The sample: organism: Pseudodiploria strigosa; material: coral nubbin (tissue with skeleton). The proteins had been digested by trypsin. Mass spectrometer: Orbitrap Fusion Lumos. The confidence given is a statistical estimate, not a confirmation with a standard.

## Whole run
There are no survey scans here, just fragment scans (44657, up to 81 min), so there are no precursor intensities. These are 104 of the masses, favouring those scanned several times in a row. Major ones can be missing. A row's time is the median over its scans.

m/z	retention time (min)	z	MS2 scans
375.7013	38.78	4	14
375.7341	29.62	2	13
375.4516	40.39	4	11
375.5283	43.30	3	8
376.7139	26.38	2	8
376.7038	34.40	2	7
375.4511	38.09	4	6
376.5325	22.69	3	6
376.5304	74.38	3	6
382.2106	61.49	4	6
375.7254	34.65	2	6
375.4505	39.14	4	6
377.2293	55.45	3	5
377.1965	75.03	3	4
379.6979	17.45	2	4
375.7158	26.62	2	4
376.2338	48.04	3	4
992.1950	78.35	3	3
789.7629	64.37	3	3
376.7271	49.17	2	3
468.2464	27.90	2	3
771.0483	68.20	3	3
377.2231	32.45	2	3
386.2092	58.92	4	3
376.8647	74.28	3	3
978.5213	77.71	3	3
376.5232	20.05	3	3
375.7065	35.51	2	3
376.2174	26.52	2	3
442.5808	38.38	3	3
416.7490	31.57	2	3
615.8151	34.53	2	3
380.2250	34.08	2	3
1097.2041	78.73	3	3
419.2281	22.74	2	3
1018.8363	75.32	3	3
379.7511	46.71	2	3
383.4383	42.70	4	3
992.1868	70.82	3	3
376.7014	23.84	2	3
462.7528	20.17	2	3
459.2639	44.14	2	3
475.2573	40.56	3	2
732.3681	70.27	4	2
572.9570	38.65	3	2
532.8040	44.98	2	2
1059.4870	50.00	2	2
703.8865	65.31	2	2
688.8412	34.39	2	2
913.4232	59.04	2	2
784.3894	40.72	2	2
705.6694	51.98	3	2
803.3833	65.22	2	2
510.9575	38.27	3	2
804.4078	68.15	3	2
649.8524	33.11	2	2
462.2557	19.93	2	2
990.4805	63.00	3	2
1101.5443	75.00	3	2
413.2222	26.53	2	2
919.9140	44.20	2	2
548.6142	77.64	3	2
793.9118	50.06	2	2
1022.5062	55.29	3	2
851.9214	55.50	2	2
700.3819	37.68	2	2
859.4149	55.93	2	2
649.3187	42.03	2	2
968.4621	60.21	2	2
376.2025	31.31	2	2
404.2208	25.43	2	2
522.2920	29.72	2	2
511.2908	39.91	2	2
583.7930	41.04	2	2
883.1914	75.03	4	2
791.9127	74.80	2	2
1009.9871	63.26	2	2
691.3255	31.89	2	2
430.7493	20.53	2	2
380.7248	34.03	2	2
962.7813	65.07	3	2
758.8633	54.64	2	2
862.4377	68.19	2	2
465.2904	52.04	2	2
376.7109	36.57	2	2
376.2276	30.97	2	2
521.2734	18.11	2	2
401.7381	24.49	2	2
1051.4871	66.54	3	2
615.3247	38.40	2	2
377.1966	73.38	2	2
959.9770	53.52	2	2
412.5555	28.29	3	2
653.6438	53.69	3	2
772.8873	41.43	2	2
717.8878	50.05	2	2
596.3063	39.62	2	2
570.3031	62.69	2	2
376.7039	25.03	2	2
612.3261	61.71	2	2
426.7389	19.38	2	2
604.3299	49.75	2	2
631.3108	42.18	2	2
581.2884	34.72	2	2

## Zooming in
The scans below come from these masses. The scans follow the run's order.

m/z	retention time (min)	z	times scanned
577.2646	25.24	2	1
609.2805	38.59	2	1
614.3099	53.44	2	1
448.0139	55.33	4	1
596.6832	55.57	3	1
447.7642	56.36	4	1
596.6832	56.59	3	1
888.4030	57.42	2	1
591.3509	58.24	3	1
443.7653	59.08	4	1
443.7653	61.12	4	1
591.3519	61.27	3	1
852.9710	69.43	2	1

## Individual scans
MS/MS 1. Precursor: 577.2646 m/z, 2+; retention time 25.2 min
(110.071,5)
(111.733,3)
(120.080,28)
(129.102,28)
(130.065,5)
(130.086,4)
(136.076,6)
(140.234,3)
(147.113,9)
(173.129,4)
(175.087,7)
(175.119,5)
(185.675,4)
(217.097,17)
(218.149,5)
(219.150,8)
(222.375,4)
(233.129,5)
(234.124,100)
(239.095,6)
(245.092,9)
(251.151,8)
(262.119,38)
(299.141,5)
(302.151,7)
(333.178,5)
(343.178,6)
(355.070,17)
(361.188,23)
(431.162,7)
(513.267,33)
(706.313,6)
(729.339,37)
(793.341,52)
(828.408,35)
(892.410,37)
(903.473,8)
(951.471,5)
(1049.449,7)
Proposed peptides:
1. NFVSEPM[+15.9949]GEK [almost certain, 99%]
Ion assignments: 147.113 (y1) | 333.178 (y3) | 706.313 (y6) | 793.341 (y7) | 892.410 (y8) | 262.119 (b2) | 361.188 (b3) | 129.102 (y1-H2O) | 130.086 (y1-NH3) | 513.267 (y5-CH4SO) | 729.339 (y7-CH4SO) | 828.408 (y8-CH4SO) | 245.092 (b2-NH3) | 343.178 (b3-H2O) | 234.124 (a2) | 431.162 (internal-EPM[+15.9949]G) | 120.080 (F immonium)

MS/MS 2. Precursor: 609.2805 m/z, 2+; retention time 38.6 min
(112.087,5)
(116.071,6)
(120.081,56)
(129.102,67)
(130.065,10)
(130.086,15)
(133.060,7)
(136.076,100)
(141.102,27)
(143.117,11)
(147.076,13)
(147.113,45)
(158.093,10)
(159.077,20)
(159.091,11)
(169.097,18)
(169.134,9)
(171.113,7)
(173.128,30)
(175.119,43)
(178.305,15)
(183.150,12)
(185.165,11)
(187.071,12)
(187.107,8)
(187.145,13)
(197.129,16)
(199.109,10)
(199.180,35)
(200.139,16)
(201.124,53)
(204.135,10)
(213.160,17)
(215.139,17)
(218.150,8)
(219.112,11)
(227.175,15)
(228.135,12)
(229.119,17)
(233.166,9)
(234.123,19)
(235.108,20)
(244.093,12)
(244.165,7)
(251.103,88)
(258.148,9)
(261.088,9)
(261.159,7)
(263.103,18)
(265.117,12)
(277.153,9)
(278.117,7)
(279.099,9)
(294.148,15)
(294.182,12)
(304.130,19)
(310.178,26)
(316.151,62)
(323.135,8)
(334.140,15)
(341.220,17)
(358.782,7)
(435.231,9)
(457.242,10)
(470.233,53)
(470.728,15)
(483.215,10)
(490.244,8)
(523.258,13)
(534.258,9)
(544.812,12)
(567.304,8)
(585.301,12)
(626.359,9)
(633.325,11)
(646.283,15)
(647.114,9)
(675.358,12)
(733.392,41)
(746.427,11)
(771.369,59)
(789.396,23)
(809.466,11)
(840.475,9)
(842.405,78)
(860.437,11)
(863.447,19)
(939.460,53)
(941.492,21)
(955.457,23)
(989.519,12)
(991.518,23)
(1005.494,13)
Proposed peptides:
1. DYPAGEQYFK [almost certain, 99%]
Ion assignments: 147.113 (y1) | 294.182 (y2) | 457.242 (y3) | 585.301 (y4) | 771.369 (y6) | 842.405 (y7) | 939.460 (y8) | 470.233 (y8(2+)) | 279.099 (b2) | 129.102 (y1-H2O) | 130.086 (y1-NH3) | 277.153 (y2-NH3) | 261.088 (b2-H2O) | 251.103 (a2) | 646.283 (internal-PAGEQY) | 120.081 (F immonium) | 136.076 (Y immonium)

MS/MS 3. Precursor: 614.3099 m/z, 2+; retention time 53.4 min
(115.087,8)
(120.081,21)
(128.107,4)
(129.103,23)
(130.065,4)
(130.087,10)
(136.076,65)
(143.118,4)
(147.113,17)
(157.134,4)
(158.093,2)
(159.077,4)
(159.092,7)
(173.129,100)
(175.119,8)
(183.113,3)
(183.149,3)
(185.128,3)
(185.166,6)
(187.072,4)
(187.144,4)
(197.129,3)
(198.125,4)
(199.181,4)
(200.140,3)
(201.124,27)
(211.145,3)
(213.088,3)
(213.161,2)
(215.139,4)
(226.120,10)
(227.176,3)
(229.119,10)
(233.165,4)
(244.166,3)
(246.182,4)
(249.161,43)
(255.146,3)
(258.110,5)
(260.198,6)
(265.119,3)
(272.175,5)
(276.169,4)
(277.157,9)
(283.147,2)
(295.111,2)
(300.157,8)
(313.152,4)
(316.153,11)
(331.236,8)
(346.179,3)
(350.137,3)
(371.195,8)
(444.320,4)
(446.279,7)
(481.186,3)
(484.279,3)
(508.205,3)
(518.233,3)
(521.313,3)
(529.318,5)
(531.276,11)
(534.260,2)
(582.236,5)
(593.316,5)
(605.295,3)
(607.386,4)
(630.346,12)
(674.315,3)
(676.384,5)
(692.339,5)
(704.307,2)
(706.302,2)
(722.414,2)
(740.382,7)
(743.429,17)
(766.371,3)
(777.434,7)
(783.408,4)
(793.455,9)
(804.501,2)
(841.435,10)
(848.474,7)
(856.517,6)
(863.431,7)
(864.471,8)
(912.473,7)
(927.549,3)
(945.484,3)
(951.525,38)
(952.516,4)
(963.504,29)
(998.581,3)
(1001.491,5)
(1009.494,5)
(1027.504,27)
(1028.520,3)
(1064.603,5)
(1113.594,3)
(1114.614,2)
Proposed peptides:
1. SIDATFM[+15.9949]WLK [almost certain, 99%]
Ion assignments: 147.113 (y1) | 260.198 (y2) | 446.279 (y3) | 593.316 (y4) | 740.382 (y5) | 841.435 (y6) | 912.473 (y7) | 1027.504 (y8) | 201.124 (b2) | 316.153 (b3) | 129.103 (y1-H2O) | 130.087 (y1-NH3) | 529.318 (y4-CH4SO) | 676.384 (y5-CH4SO) | 777.434 (y6-CH4SO) | 848.474 (y7-CH4SO) | 963.504 (y8-CH4SO) | 1009.494 (y8-H2O) | 183.113 (b2-H2O) | 173.129 (a2) | 300.157 (internal-IDA) | 120.081 (F immonium) | 159.092 (W immonium)

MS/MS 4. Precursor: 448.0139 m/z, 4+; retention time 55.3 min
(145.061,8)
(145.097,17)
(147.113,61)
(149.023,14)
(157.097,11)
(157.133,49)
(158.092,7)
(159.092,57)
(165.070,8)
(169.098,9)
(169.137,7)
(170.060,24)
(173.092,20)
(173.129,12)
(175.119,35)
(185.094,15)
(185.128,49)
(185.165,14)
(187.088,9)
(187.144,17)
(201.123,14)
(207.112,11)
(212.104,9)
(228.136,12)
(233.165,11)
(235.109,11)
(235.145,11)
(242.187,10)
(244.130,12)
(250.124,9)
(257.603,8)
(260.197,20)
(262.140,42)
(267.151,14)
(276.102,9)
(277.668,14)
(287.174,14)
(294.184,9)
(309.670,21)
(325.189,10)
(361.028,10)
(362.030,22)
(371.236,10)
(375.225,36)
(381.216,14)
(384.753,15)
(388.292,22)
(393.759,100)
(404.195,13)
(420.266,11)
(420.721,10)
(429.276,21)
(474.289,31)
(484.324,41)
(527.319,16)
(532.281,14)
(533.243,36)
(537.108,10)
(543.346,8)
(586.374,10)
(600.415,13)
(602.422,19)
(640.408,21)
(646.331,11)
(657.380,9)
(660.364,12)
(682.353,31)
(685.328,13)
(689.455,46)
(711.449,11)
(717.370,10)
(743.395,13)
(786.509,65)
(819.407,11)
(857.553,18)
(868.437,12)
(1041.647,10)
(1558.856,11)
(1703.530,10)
Proposed peptides:
1. M[+15.9949]QKEITALAPSTIKIK selected as M+1 [about even, 50%]
2. M[+15.9949]QKEITALAPSTLKIK selected as M+1 [about even, 50%]
Leucine and isoleucine cannot be told apart here.
Ion assignments, assuming the first: 147.113 (y1) | 260.197 (y2) | 388.292 (y3) | 602.422 (y5) | 689.455 (y6) | 786.509 (y7) | 393.759 (y7(2+)) | 857.553 (y8) | 429.276 (y8(2+)) | 276.102 (b2) | 404.195 (b3) | 533.243 (b4) | 646.331 (b5) | 242.187 (y2-H2O) | 384.753 (y7-H2O(2+)) | 420.266 (y8-H2O(2+)) | 212.104 (b2-CH4SO) | 527.319 (internal-PSTIK) | 640.408 (internal-PSTIKI)

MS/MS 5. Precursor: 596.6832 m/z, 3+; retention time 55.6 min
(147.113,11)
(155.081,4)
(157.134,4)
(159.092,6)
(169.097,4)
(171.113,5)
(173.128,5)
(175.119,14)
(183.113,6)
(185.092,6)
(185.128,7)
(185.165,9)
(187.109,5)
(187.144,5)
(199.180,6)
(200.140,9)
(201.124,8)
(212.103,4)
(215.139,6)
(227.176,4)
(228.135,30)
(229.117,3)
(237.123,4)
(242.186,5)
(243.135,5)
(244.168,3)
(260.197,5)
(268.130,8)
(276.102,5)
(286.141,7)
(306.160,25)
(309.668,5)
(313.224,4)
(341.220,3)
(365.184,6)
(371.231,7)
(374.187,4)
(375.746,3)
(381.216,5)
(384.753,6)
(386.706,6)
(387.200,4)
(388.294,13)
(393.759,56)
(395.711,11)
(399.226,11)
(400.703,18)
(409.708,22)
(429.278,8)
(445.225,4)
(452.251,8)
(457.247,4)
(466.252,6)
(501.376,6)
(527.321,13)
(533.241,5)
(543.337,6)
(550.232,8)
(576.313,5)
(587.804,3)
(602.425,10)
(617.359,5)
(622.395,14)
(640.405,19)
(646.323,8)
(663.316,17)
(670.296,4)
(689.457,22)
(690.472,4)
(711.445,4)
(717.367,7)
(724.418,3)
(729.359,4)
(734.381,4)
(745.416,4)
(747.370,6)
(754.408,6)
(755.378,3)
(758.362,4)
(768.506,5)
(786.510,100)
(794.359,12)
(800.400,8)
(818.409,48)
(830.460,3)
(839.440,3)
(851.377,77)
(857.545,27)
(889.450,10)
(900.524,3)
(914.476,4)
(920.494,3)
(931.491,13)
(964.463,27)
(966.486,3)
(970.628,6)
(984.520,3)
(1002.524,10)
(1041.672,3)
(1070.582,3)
Proposed peptides:
1. M[+15.9949]QKEITALAPSTIKIK [about even, 50%]
2. M[+15.9949]QKEITALAPSTLKIK [about even, 50%]
Leucine and isoleucine cannot be told apart here.
Ion assignments, assuming the first: 147.113 (y1) | 260.197 (y2) | 388.294 (y3) | 501.376 (y4) | 602.425 (y5) | 689.457 (y6) | 786.510 (y7) | 393.759 (y7(2+)) | 857.545 (y8) | 429.278 (y8(2+)) | 970.628 (y9) | 1041.672 (y10) | 276.102 (b2) | 533.241 (b4) | 646.323 (b5) | 747.370 (b6) | 374.187 (b6(2+)) | 818.409 (b7) | 409.708 (b7(2+)) | 931.491 (b8) | 466.252 (b8(2+)) | 1002.524 (b9) | 242.186 (y2-H2O) | 768.506 (y7-H2O) | 384.753 (y7-H2O(2+)) | 212.103 (b2-CH4SO) | 729.359 (b6-H2O) | 365.184 (b6-H2O(2+)) | 754.408 (b7-CH4SO) | 800.400 (b7-H2O) | 400.703 (b7-H2O(2+)) | 914.476 (b8-NH3) | 457.247 (b8-H2O(2+)) | 984.520 (b9-H2O) | 157.134 (internal-AL-CO) | 169.097 (internal-AP) | 185.092 (internal-PS) | 185.128 (internal-AL) | 187.144 (internal-IT-CO) | 215.139 (internal-IT) | 243.135 (internal-EI) | 268.130 (internal-PST-H2O) | 286.141 (internal-PST) | 371.231 (internal-KEI) | 399.226 (internal-PSTI) | 527.321 (internal-PSTIK) | 640.405 (internal-PSTIKI)

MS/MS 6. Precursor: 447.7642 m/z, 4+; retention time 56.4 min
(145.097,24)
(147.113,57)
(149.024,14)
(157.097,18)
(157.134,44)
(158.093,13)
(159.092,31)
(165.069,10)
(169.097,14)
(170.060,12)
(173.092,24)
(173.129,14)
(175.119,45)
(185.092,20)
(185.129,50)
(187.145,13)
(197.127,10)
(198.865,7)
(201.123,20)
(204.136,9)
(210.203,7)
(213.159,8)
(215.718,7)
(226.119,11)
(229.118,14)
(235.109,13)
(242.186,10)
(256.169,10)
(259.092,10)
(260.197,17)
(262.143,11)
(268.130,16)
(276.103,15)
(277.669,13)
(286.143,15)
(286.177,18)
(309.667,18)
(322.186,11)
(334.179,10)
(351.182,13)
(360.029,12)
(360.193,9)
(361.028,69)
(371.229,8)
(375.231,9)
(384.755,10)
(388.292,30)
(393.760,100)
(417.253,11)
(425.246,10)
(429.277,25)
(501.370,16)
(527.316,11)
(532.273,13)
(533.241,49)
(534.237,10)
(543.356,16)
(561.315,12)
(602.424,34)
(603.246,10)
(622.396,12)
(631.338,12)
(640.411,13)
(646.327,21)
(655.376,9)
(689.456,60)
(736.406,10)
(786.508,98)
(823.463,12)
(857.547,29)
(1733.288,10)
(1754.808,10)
Proposed peptides:
1. M[+15.9949]QKEITALAPSTIKIK [about even, 50%]
2. M[+15.9949]QKEITALAPSTLKIK [about even, 50%]
Leucine and isoleucine cannot be told apart here.
Ion assignments, assuming the first: 147.113 (y1) | 260.197 (y2) | 388.292 (y3) | 602.424 (y5) | 689.456 (y6) | 786.508 (y7) | 393.760 (y7(2+)) | 857.547 (y8) | 429.277 (y8(2+)) | 276.103 (b2) | 533.241 (b4) | 646.327 (b5) | 242.186 (y2-H2O) | 384.755 (y7-H2O(2+)) | 268.130 (internal-PST-H2O) | 286.143 (internal-PST) | 286.177 (internal-ITA) | 371.229 (internal-KEI) | 527.316 (internal-PSTIK)

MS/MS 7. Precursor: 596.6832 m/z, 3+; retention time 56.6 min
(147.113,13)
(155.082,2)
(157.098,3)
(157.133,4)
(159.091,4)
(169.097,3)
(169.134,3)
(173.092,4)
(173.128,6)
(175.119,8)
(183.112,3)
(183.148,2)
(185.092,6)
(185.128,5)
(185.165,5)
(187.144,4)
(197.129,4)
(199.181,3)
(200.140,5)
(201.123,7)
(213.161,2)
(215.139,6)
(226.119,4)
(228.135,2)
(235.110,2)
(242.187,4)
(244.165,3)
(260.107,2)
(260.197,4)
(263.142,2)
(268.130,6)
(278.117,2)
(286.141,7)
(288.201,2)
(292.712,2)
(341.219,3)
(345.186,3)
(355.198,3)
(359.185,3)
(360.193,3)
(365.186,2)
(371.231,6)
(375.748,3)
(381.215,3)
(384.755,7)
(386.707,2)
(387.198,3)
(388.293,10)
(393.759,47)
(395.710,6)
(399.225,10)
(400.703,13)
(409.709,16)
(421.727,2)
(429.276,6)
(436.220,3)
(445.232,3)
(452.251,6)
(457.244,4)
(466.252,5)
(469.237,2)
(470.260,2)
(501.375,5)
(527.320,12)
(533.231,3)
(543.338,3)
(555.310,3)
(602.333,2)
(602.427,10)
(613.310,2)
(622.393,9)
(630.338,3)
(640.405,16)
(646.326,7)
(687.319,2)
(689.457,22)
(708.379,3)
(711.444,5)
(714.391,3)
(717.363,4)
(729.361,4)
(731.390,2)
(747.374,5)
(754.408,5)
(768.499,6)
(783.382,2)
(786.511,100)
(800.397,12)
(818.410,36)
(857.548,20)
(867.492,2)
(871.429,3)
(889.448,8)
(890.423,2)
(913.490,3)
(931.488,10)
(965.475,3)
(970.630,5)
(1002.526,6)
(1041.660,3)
Proposed peptides:
1. M[+15.9949]QKEITALAPSTIKIK [about even, 50%]
2. M[+15.9949]QKEITALAPSTLKIK [about even, 50%]
Leucine and isoleucine cannot be told apart here.
Ion assignments, assuming the first: 147.113 (y1) | 260.197 (y2) | 388.293 (y3) | 501.375 (y4) | 602.427 (y5) | 689.457 (y6) | 786.511 (y7) | 393.759 (y7(2+)) | 857.548 (y8) | 429.276 (y8(2+)) | 970.630 (y9) | 1041.660 (y10) | 533.231 (b4) | 646.326 (b5) | 747.374 (b6) | 818.410 (b7) | 409.709 (b7(2+)) | 931.488 (b8) | 466.252 (b8(2+)) | 1002.526 (b9) | 242.187 (y2-H2O) | 292.712 (y5-H2O(2+)) | 768.499 (y7-H2O) | 384.755 (y7-H2O(2+)) | 729.361 (b6-H2O) | 365.186 (b6-H2O(2+)) | 754.408 (b7-CH4SO) | 800.397 (b7-H2O) | 400.703 (b7-H2O(2+)) | 867.492 (b8-CH4SO) | 913.490 (b8-H2O) | 457.244 (b8-H2O(2+)) | 155.082 (internal-TA-H2O) | 157.098 (internal-PS-CO) | 157.133 (internal-AL-CO) | 169.097 (internal-AP) | 173.092 (internal-TA) | 185.092 (internal-PS) | 185.128 (internal-AL) | 187.144 (internal-IT-CO) | 197.129 (internal-IT-H2O) | 215.139 (internal-IT) | 268.130 (internal-PST-H2O) | 286.141 (internal-PST) | 371.231 (internal-KEI) | 399.225 (internal-PSTI) | 527.320 (internal-PSTIK) | 640.405 (internal-PSTIKI)

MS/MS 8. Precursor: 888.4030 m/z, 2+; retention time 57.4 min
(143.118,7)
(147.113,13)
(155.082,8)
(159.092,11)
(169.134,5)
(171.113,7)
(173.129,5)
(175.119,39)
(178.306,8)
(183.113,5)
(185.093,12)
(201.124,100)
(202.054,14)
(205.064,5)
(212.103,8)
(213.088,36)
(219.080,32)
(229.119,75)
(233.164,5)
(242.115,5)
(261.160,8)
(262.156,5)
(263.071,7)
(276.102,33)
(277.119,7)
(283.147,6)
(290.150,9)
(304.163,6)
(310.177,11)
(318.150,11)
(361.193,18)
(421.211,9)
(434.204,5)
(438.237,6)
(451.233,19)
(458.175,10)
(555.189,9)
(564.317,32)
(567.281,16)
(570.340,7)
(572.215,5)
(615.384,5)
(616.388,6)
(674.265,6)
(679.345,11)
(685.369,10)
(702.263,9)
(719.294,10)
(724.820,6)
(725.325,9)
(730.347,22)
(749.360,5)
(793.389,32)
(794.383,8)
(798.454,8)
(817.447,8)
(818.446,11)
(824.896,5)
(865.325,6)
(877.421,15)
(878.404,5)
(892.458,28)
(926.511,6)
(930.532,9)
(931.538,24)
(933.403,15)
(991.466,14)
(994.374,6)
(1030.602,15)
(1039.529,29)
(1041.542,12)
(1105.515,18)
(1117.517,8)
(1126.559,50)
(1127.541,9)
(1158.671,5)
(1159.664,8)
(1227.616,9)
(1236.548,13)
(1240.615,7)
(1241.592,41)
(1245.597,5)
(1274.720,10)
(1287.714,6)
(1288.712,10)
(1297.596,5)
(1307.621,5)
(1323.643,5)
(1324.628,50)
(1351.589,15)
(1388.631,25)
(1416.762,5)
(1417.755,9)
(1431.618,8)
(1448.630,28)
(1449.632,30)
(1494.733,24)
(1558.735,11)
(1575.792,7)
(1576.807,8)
Proposed peptides:
1. GMSIM[+15.9949]NSFVNDLFER [highly likely, 90%]
Ion assignments: 175.119 (y1) | 304.163 (y2) | 451.233 (y3) | 564.317 (y4) | 679.345 (y5) | 793.389 (y6) | 892.458 (y7) | 1039.529 (y8) | 1126.559 (y9) | 794.383 (y13(2+)) | 276.102 (b3) | 434.204 (y3-NH3) | 1323.643 (y11-CH4SO) | 719.294 (b7-H2O)

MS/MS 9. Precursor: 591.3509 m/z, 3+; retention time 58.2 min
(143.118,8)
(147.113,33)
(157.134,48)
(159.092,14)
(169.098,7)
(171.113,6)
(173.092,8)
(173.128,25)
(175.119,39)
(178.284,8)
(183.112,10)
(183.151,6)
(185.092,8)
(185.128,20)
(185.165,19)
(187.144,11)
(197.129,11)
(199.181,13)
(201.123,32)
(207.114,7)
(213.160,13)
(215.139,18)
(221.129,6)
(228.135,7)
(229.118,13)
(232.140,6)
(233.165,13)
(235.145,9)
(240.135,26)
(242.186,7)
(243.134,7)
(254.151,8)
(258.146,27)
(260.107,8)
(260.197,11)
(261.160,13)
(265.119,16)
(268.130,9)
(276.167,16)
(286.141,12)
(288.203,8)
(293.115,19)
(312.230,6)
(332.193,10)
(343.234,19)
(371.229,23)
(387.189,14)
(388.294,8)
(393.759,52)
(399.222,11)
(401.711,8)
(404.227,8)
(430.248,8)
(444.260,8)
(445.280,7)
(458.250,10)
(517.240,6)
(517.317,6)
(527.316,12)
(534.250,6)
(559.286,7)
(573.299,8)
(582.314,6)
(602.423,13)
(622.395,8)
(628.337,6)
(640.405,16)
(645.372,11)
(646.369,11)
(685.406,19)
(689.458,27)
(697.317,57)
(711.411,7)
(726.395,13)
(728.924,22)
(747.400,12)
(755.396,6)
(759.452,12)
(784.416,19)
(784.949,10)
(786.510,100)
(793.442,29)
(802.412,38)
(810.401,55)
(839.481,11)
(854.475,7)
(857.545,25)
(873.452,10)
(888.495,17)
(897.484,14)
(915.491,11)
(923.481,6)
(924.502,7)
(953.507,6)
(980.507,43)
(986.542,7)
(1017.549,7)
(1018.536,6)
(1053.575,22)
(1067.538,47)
Proposed peptides:
1. MQKEITALAPSTIKIK [about even, 50%]
2. MQKEITALAPSTLKIK [about even, 50%]
Leucine and isoleucine cannot be told apart here.
Ion assignments, assuming the first: 147.113 (y1) | 260.197 (y2) | 388.294 (y3) | 602.423 (y5) | 689.458 (y6) | 786.510 (y7) | 393.759 (y7(2+)) | 857.545 (y8) | 260.107 (b2) | 517.240 (b4) | 802.412 (b7) | 401.711 (b7(2+)) | 915.491 (b8) | 458.250 (b8(2+)) | 986.542 (b9) | 242.186 (y2-H2O) | 897.484 (b8-H2O) | 268.130 (internal-PST-H2O) | 286.141 (internal-PST) | 343.234 (internal-TIK) | 371.229 (internal-KEI) | 399.222 (internal-PSTI) | 527.316 (internal-PSTIK) | 640.405 (internal-PSTIKI)

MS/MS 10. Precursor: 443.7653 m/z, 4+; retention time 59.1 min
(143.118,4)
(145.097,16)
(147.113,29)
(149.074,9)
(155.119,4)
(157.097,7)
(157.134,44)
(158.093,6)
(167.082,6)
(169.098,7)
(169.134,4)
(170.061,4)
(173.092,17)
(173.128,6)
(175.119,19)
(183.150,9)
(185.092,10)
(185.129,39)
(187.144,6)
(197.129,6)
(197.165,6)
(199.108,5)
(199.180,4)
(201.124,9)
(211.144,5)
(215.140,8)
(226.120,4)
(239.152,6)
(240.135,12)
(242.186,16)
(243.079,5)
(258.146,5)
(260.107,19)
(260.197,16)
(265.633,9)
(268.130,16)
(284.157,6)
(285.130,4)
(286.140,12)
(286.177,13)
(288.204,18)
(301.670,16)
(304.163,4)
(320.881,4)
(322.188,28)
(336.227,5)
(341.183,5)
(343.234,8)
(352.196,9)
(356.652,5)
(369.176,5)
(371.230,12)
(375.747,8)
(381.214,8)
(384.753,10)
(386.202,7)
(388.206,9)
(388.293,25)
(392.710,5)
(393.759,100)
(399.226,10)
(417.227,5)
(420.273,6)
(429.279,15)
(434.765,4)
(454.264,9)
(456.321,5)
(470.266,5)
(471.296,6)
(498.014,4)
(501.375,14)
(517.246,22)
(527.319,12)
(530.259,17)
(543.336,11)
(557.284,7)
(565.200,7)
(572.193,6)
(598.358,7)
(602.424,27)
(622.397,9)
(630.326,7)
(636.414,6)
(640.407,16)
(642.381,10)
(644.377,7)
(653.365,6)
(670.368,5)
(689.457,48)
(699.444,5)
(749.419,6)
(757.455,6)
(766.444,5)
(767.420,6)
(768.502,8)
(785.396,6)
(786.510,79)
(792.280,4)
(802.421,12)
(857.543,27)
Proposed peptides:
1. MQKEITALAPSTIKIK [about even, 50%]
2. MQKEITALAPSTLKIK [about even, 50%]
Leucine and isoleucine cannot be told apart here.
Ion assignments, assuming the first: 147.113 (y1) | 260.197 (y2) | 388.293 (y3) | 501.375 (y4) | 602.424 (y5) | 689.457 (y6) | 786.510 (y7) | 393.759 (y7(2+)) | 857.543 (y8) | 429.279 (y8(2+)) | 260.107 (b2) | 388.206 (b3) | 517.246 (b4) | 630.326 (b5) | 802.421 (b7) | 242.186 (y2-H2O) | 336.227 (y6-H2O(2+)) | 768.502 (y7-H2O) | 384.753 (y7-H2O(2+)) | 420.273 (y8-H2O(2+)) | 243.079 (b2-NH3) | 785.396 (b7-NH3) | 392.710 (b7-H2O(2+)) | 145.097 (internal-TA-CO) | 157.097 (internal-PS-CO) | 157.134 (internal-AL-CO) | 167.082 (internal-PS-H2O) | 169.098 (internal-AP) | 173.092 (internal-TA) | 185.092 (internal-PS) | 185.129 (internal-AL) | 187.144 (internal-IT-CO) | 197.129 (internal-IT-H2O) | 215.140 (internal-IT) | 240.135 (internal-KE-H2O) | 258.146 (internal-KE) | 268.130 (internal-PST-H2O) | 286.140 (internal-PST) | 286.177 (internal-ITA) | 343.234 (internal-TIK) | 371.230 (internal-KEI) | 386.202 (internal-QKE) | 399.226 (internal-PSTI) | 456.321 (internal-TIKI) | 527.319 (internal-PSTIK) | 640.407 (internal-PSTIKI)

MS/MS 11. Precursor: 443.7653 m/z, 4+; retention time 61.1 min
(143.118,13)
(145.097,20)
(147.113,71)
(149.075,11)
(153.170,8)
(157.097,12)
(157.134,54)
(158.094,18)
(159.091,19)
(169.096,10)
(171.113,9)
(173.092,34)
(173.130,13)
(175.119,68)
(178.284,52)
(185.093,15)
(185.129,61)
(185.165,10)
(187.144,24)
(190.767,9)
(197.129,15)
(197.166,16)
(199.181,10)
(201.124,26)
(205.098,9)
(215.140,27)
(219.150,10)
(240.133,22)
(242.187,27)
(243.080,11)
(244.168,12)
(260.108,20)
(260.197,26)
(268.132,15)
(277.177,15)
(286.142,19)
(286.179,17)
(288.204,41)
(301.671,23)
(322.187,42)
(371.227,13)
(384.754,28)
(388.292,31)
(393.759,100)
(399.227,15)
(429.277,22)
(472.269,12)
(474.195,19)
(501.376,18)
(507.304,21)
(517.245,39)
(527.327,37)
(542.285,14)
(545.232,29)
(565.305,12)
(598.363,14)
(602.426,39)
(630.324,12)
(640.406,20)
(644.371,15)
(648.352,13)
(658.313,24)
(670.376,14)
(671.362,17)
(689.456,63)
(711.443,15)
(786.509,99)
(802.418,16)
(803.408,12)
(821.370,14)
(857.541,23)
Proposed peptides:
1. MQKEITALAPSTIKIK [about even, 50%]
2. MQKEITALAPSTLKIK [about even, 50%]
Leucine and isoleucine cannot be told apart here.
Ion assignments, assuming the first: 147.113 (y1) | 260.197 (y2) | 388.292 (y3) | 501.376 (y4) | 602.426 (y5) | 689.456 (y6) | 786.509 (y7) | 393.759 (y7(2+)) | 857.541 (y8) | 429.277 (y8(2+)) | 260.108 (b2) | 517.245 (b4) | 630.324 (b5) | 802.418 (b7) | 242.187 (y2-H2O) | 384.754 (y7-H2O(2+)) | 243.080 (b2-NH3) | 286.142 (internal-PST) | 286.179 (internal-ITA) | 371.227 (internal-KEI) | 399.227 (internal-PSTI) | 640.406 (internal-PSTIKI)

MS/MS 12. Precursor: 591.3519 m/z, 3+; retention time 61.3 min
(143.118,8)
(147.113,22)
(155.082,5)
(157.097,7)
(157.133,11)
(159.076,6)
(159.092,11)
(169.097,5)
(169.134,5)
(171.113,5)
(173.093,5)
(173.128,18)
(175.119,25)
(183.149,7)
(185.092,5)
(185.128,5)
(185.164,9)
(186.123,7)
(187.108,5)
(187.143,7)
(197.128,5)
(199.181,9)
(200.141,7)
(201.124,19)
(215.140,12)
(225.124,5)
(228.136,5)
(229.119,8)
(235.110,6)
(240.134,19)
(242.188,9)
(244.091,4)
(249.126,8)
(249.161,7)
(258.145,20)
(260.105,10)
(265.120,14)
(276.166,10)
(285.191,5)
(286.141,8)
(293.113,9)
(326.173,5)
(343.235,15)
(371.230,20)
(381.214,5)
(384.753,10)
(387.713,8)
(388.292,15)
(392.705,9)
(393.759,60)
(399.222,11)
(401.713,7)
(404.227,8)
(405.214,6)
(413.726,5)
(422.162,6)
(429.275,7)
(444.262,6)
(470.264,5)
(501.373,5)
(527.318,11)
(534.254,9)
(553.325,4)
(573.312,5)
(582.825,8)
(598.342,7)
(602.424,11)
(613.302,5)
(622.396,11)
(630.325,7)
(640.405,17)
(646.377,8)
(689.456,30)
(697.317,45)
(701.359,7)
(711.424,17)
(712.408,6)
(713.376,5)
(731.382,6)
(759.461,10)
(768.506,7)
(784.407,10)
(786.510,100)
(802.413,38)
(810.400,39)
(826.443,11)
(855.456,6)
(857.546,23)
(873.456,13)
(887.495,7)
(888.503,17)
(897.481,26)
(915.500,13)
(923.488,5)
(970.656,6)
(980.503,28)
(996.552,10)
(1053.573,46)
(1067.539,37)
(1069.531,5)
Proposed peptides:
1. MQKEITALAPSTIKIK [about even, 50%]
2. MQKEITALAPSTLKIK [about even, 50%]
Leucine and isoleucine cannot be told apart here.
Ion assignments, assuming the first: 147.113 (y1) | 388.292 (y3) | 501.373 (y4) | 602.424 (y5) | 689.456 (y6) | 786.510 (y7) | 393.759 (y7(2+)) | 857.546 (y8) | 429.275 (y8(2+)) | 260.105 (b2) | 630.325 (b5) | 731.382 (b6) | 802.413 (b7) | 401.713 (b7(2+)) | 915.500 (b8) | 242.188 (y2-H2O) | 768.506 (y7-H2O) | 384.753 (y7-H2O(2+)) | 613.302 (b5-NH3) | 713.376 (b6-H2O) | 784.407 (b7-H2O) | 392.705 (b7-H2O(2+)) | 897.481 (b8-H2O) | 286.141 (internal-PST) | 343.235 (internal-TIK) | 371.230 (internal-KEI) | 399.222 (internal-PSTI) | 527.318 (internal-PSTIK) | 640.405 (internal-PSTIKI)

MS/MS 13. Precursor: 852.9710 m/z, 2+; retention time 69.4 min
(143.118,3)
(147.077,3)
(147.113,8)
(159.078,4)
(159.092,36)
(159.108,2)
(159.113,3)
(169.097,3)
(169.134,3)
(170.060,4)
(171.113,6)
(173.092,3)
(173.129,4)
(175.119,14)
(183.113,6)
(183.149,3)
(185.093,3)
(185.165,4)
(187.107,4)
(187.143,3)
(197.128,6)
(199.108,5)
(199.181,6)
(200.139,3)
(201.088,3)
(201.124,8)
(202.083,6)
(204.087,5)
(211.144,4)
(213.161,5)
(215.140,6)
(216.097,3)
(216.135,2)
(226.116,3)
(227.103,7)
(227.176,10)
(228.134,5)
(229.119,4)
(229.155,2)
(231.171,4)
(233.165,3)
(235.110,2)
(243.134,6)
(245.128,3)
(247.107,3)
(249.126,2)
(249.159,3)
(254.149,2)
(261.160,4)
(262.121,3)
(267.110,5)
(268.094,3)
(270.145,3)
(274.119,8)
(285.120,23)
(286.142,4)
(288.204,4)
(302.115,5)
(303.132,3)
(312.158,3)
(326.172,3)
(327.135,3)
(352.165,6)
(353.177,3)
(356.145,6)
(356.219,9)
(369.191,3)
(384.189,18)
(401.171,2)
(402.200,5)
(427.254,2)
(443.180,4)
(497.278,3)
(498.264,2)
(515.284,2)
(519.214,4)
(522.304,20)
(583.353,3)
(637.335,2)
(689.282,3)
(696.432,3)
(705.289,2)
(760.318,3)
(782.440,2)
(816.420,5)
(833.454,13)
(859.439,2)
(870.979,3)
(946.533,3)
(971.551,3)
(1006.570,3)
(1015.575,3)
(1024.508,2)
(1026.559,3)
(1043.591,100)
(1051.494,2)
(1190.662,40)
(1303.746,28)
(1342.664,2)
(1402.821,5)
Proposed peptides:
1. NSTVLFPLPVDFLSR [almost certain, 99%]
Ion assignments: 175.119 (y1) | 522.304 (y4) | 637.335 (y5) | 833.454 (y7) | 946.533 (y8) | 1043.591 (y9) | 1190.662 (y10) | 1303.746 (y11) | 1402.821 (y12) | 202.083 (b2) | 303.132 (b3) | 402.200 (b4) | 515.284 (b5) | 245.128 (y2-NH3) | 816.420 (y7-NH3) | 1026.559 (y9-NH3) | 285.120 (b3-H2O) | 384.189 (b4-H2O) | 497.278 (b5-H2O) | 498.264 (b5-NH3) | 169.134 (internal-PV-CO) | 173.129 (internal-TV-CO) | 183.113 (internal-TV-H2O) | 183.149 (internal-PL-CO) | 185.165 (internal-VL-CO) | 197.128 (internal-PV) | 201.124 (internal-TV) | 211.144 (internal-PL) | 213.161 (internal-VL) | 233.165 (internal-LF-CO) | 261.160 (internal-LF) | 312.158 (internal-PVD)

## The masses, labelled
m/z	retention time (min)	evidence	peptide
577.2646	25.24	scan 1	NFVSEPM[+15.9949]GEK
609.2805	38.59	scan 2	DYPAGEQYFK
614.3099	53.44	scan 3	SIDATFM[+15.9949]WLK
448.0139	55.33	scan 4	M[+15.9949]QKEITALAPSTIKIK selected as M+1 (I or L uncertain)
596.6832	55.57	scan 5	M[+15.9949]QKEITALAPSTIKIK (I or L uncertain)
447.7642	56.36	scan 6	M[+15.9949]QKEITALAPSTIKIK (I or L uncertain)
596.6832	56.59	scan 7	M[+15.9949]QKEITALAPSTIKIK (I or L uncertain)
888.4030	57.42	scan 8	GMSIM[+15.9949]NSFVNDLFER
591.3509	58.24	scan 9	MQKEITALAPSTIKIK (I or L uncertain)
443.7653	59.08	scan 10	MQKEITALAPSTIKIK (I or L uncertain)
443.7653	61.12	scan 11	MQKEITALAPSTIKIK (I or L uncertain)
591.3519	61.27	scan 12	MQKEITALAPSTIKIK (I or L uncertain)
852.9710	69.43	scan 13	NSTVLFPLPVDFLSR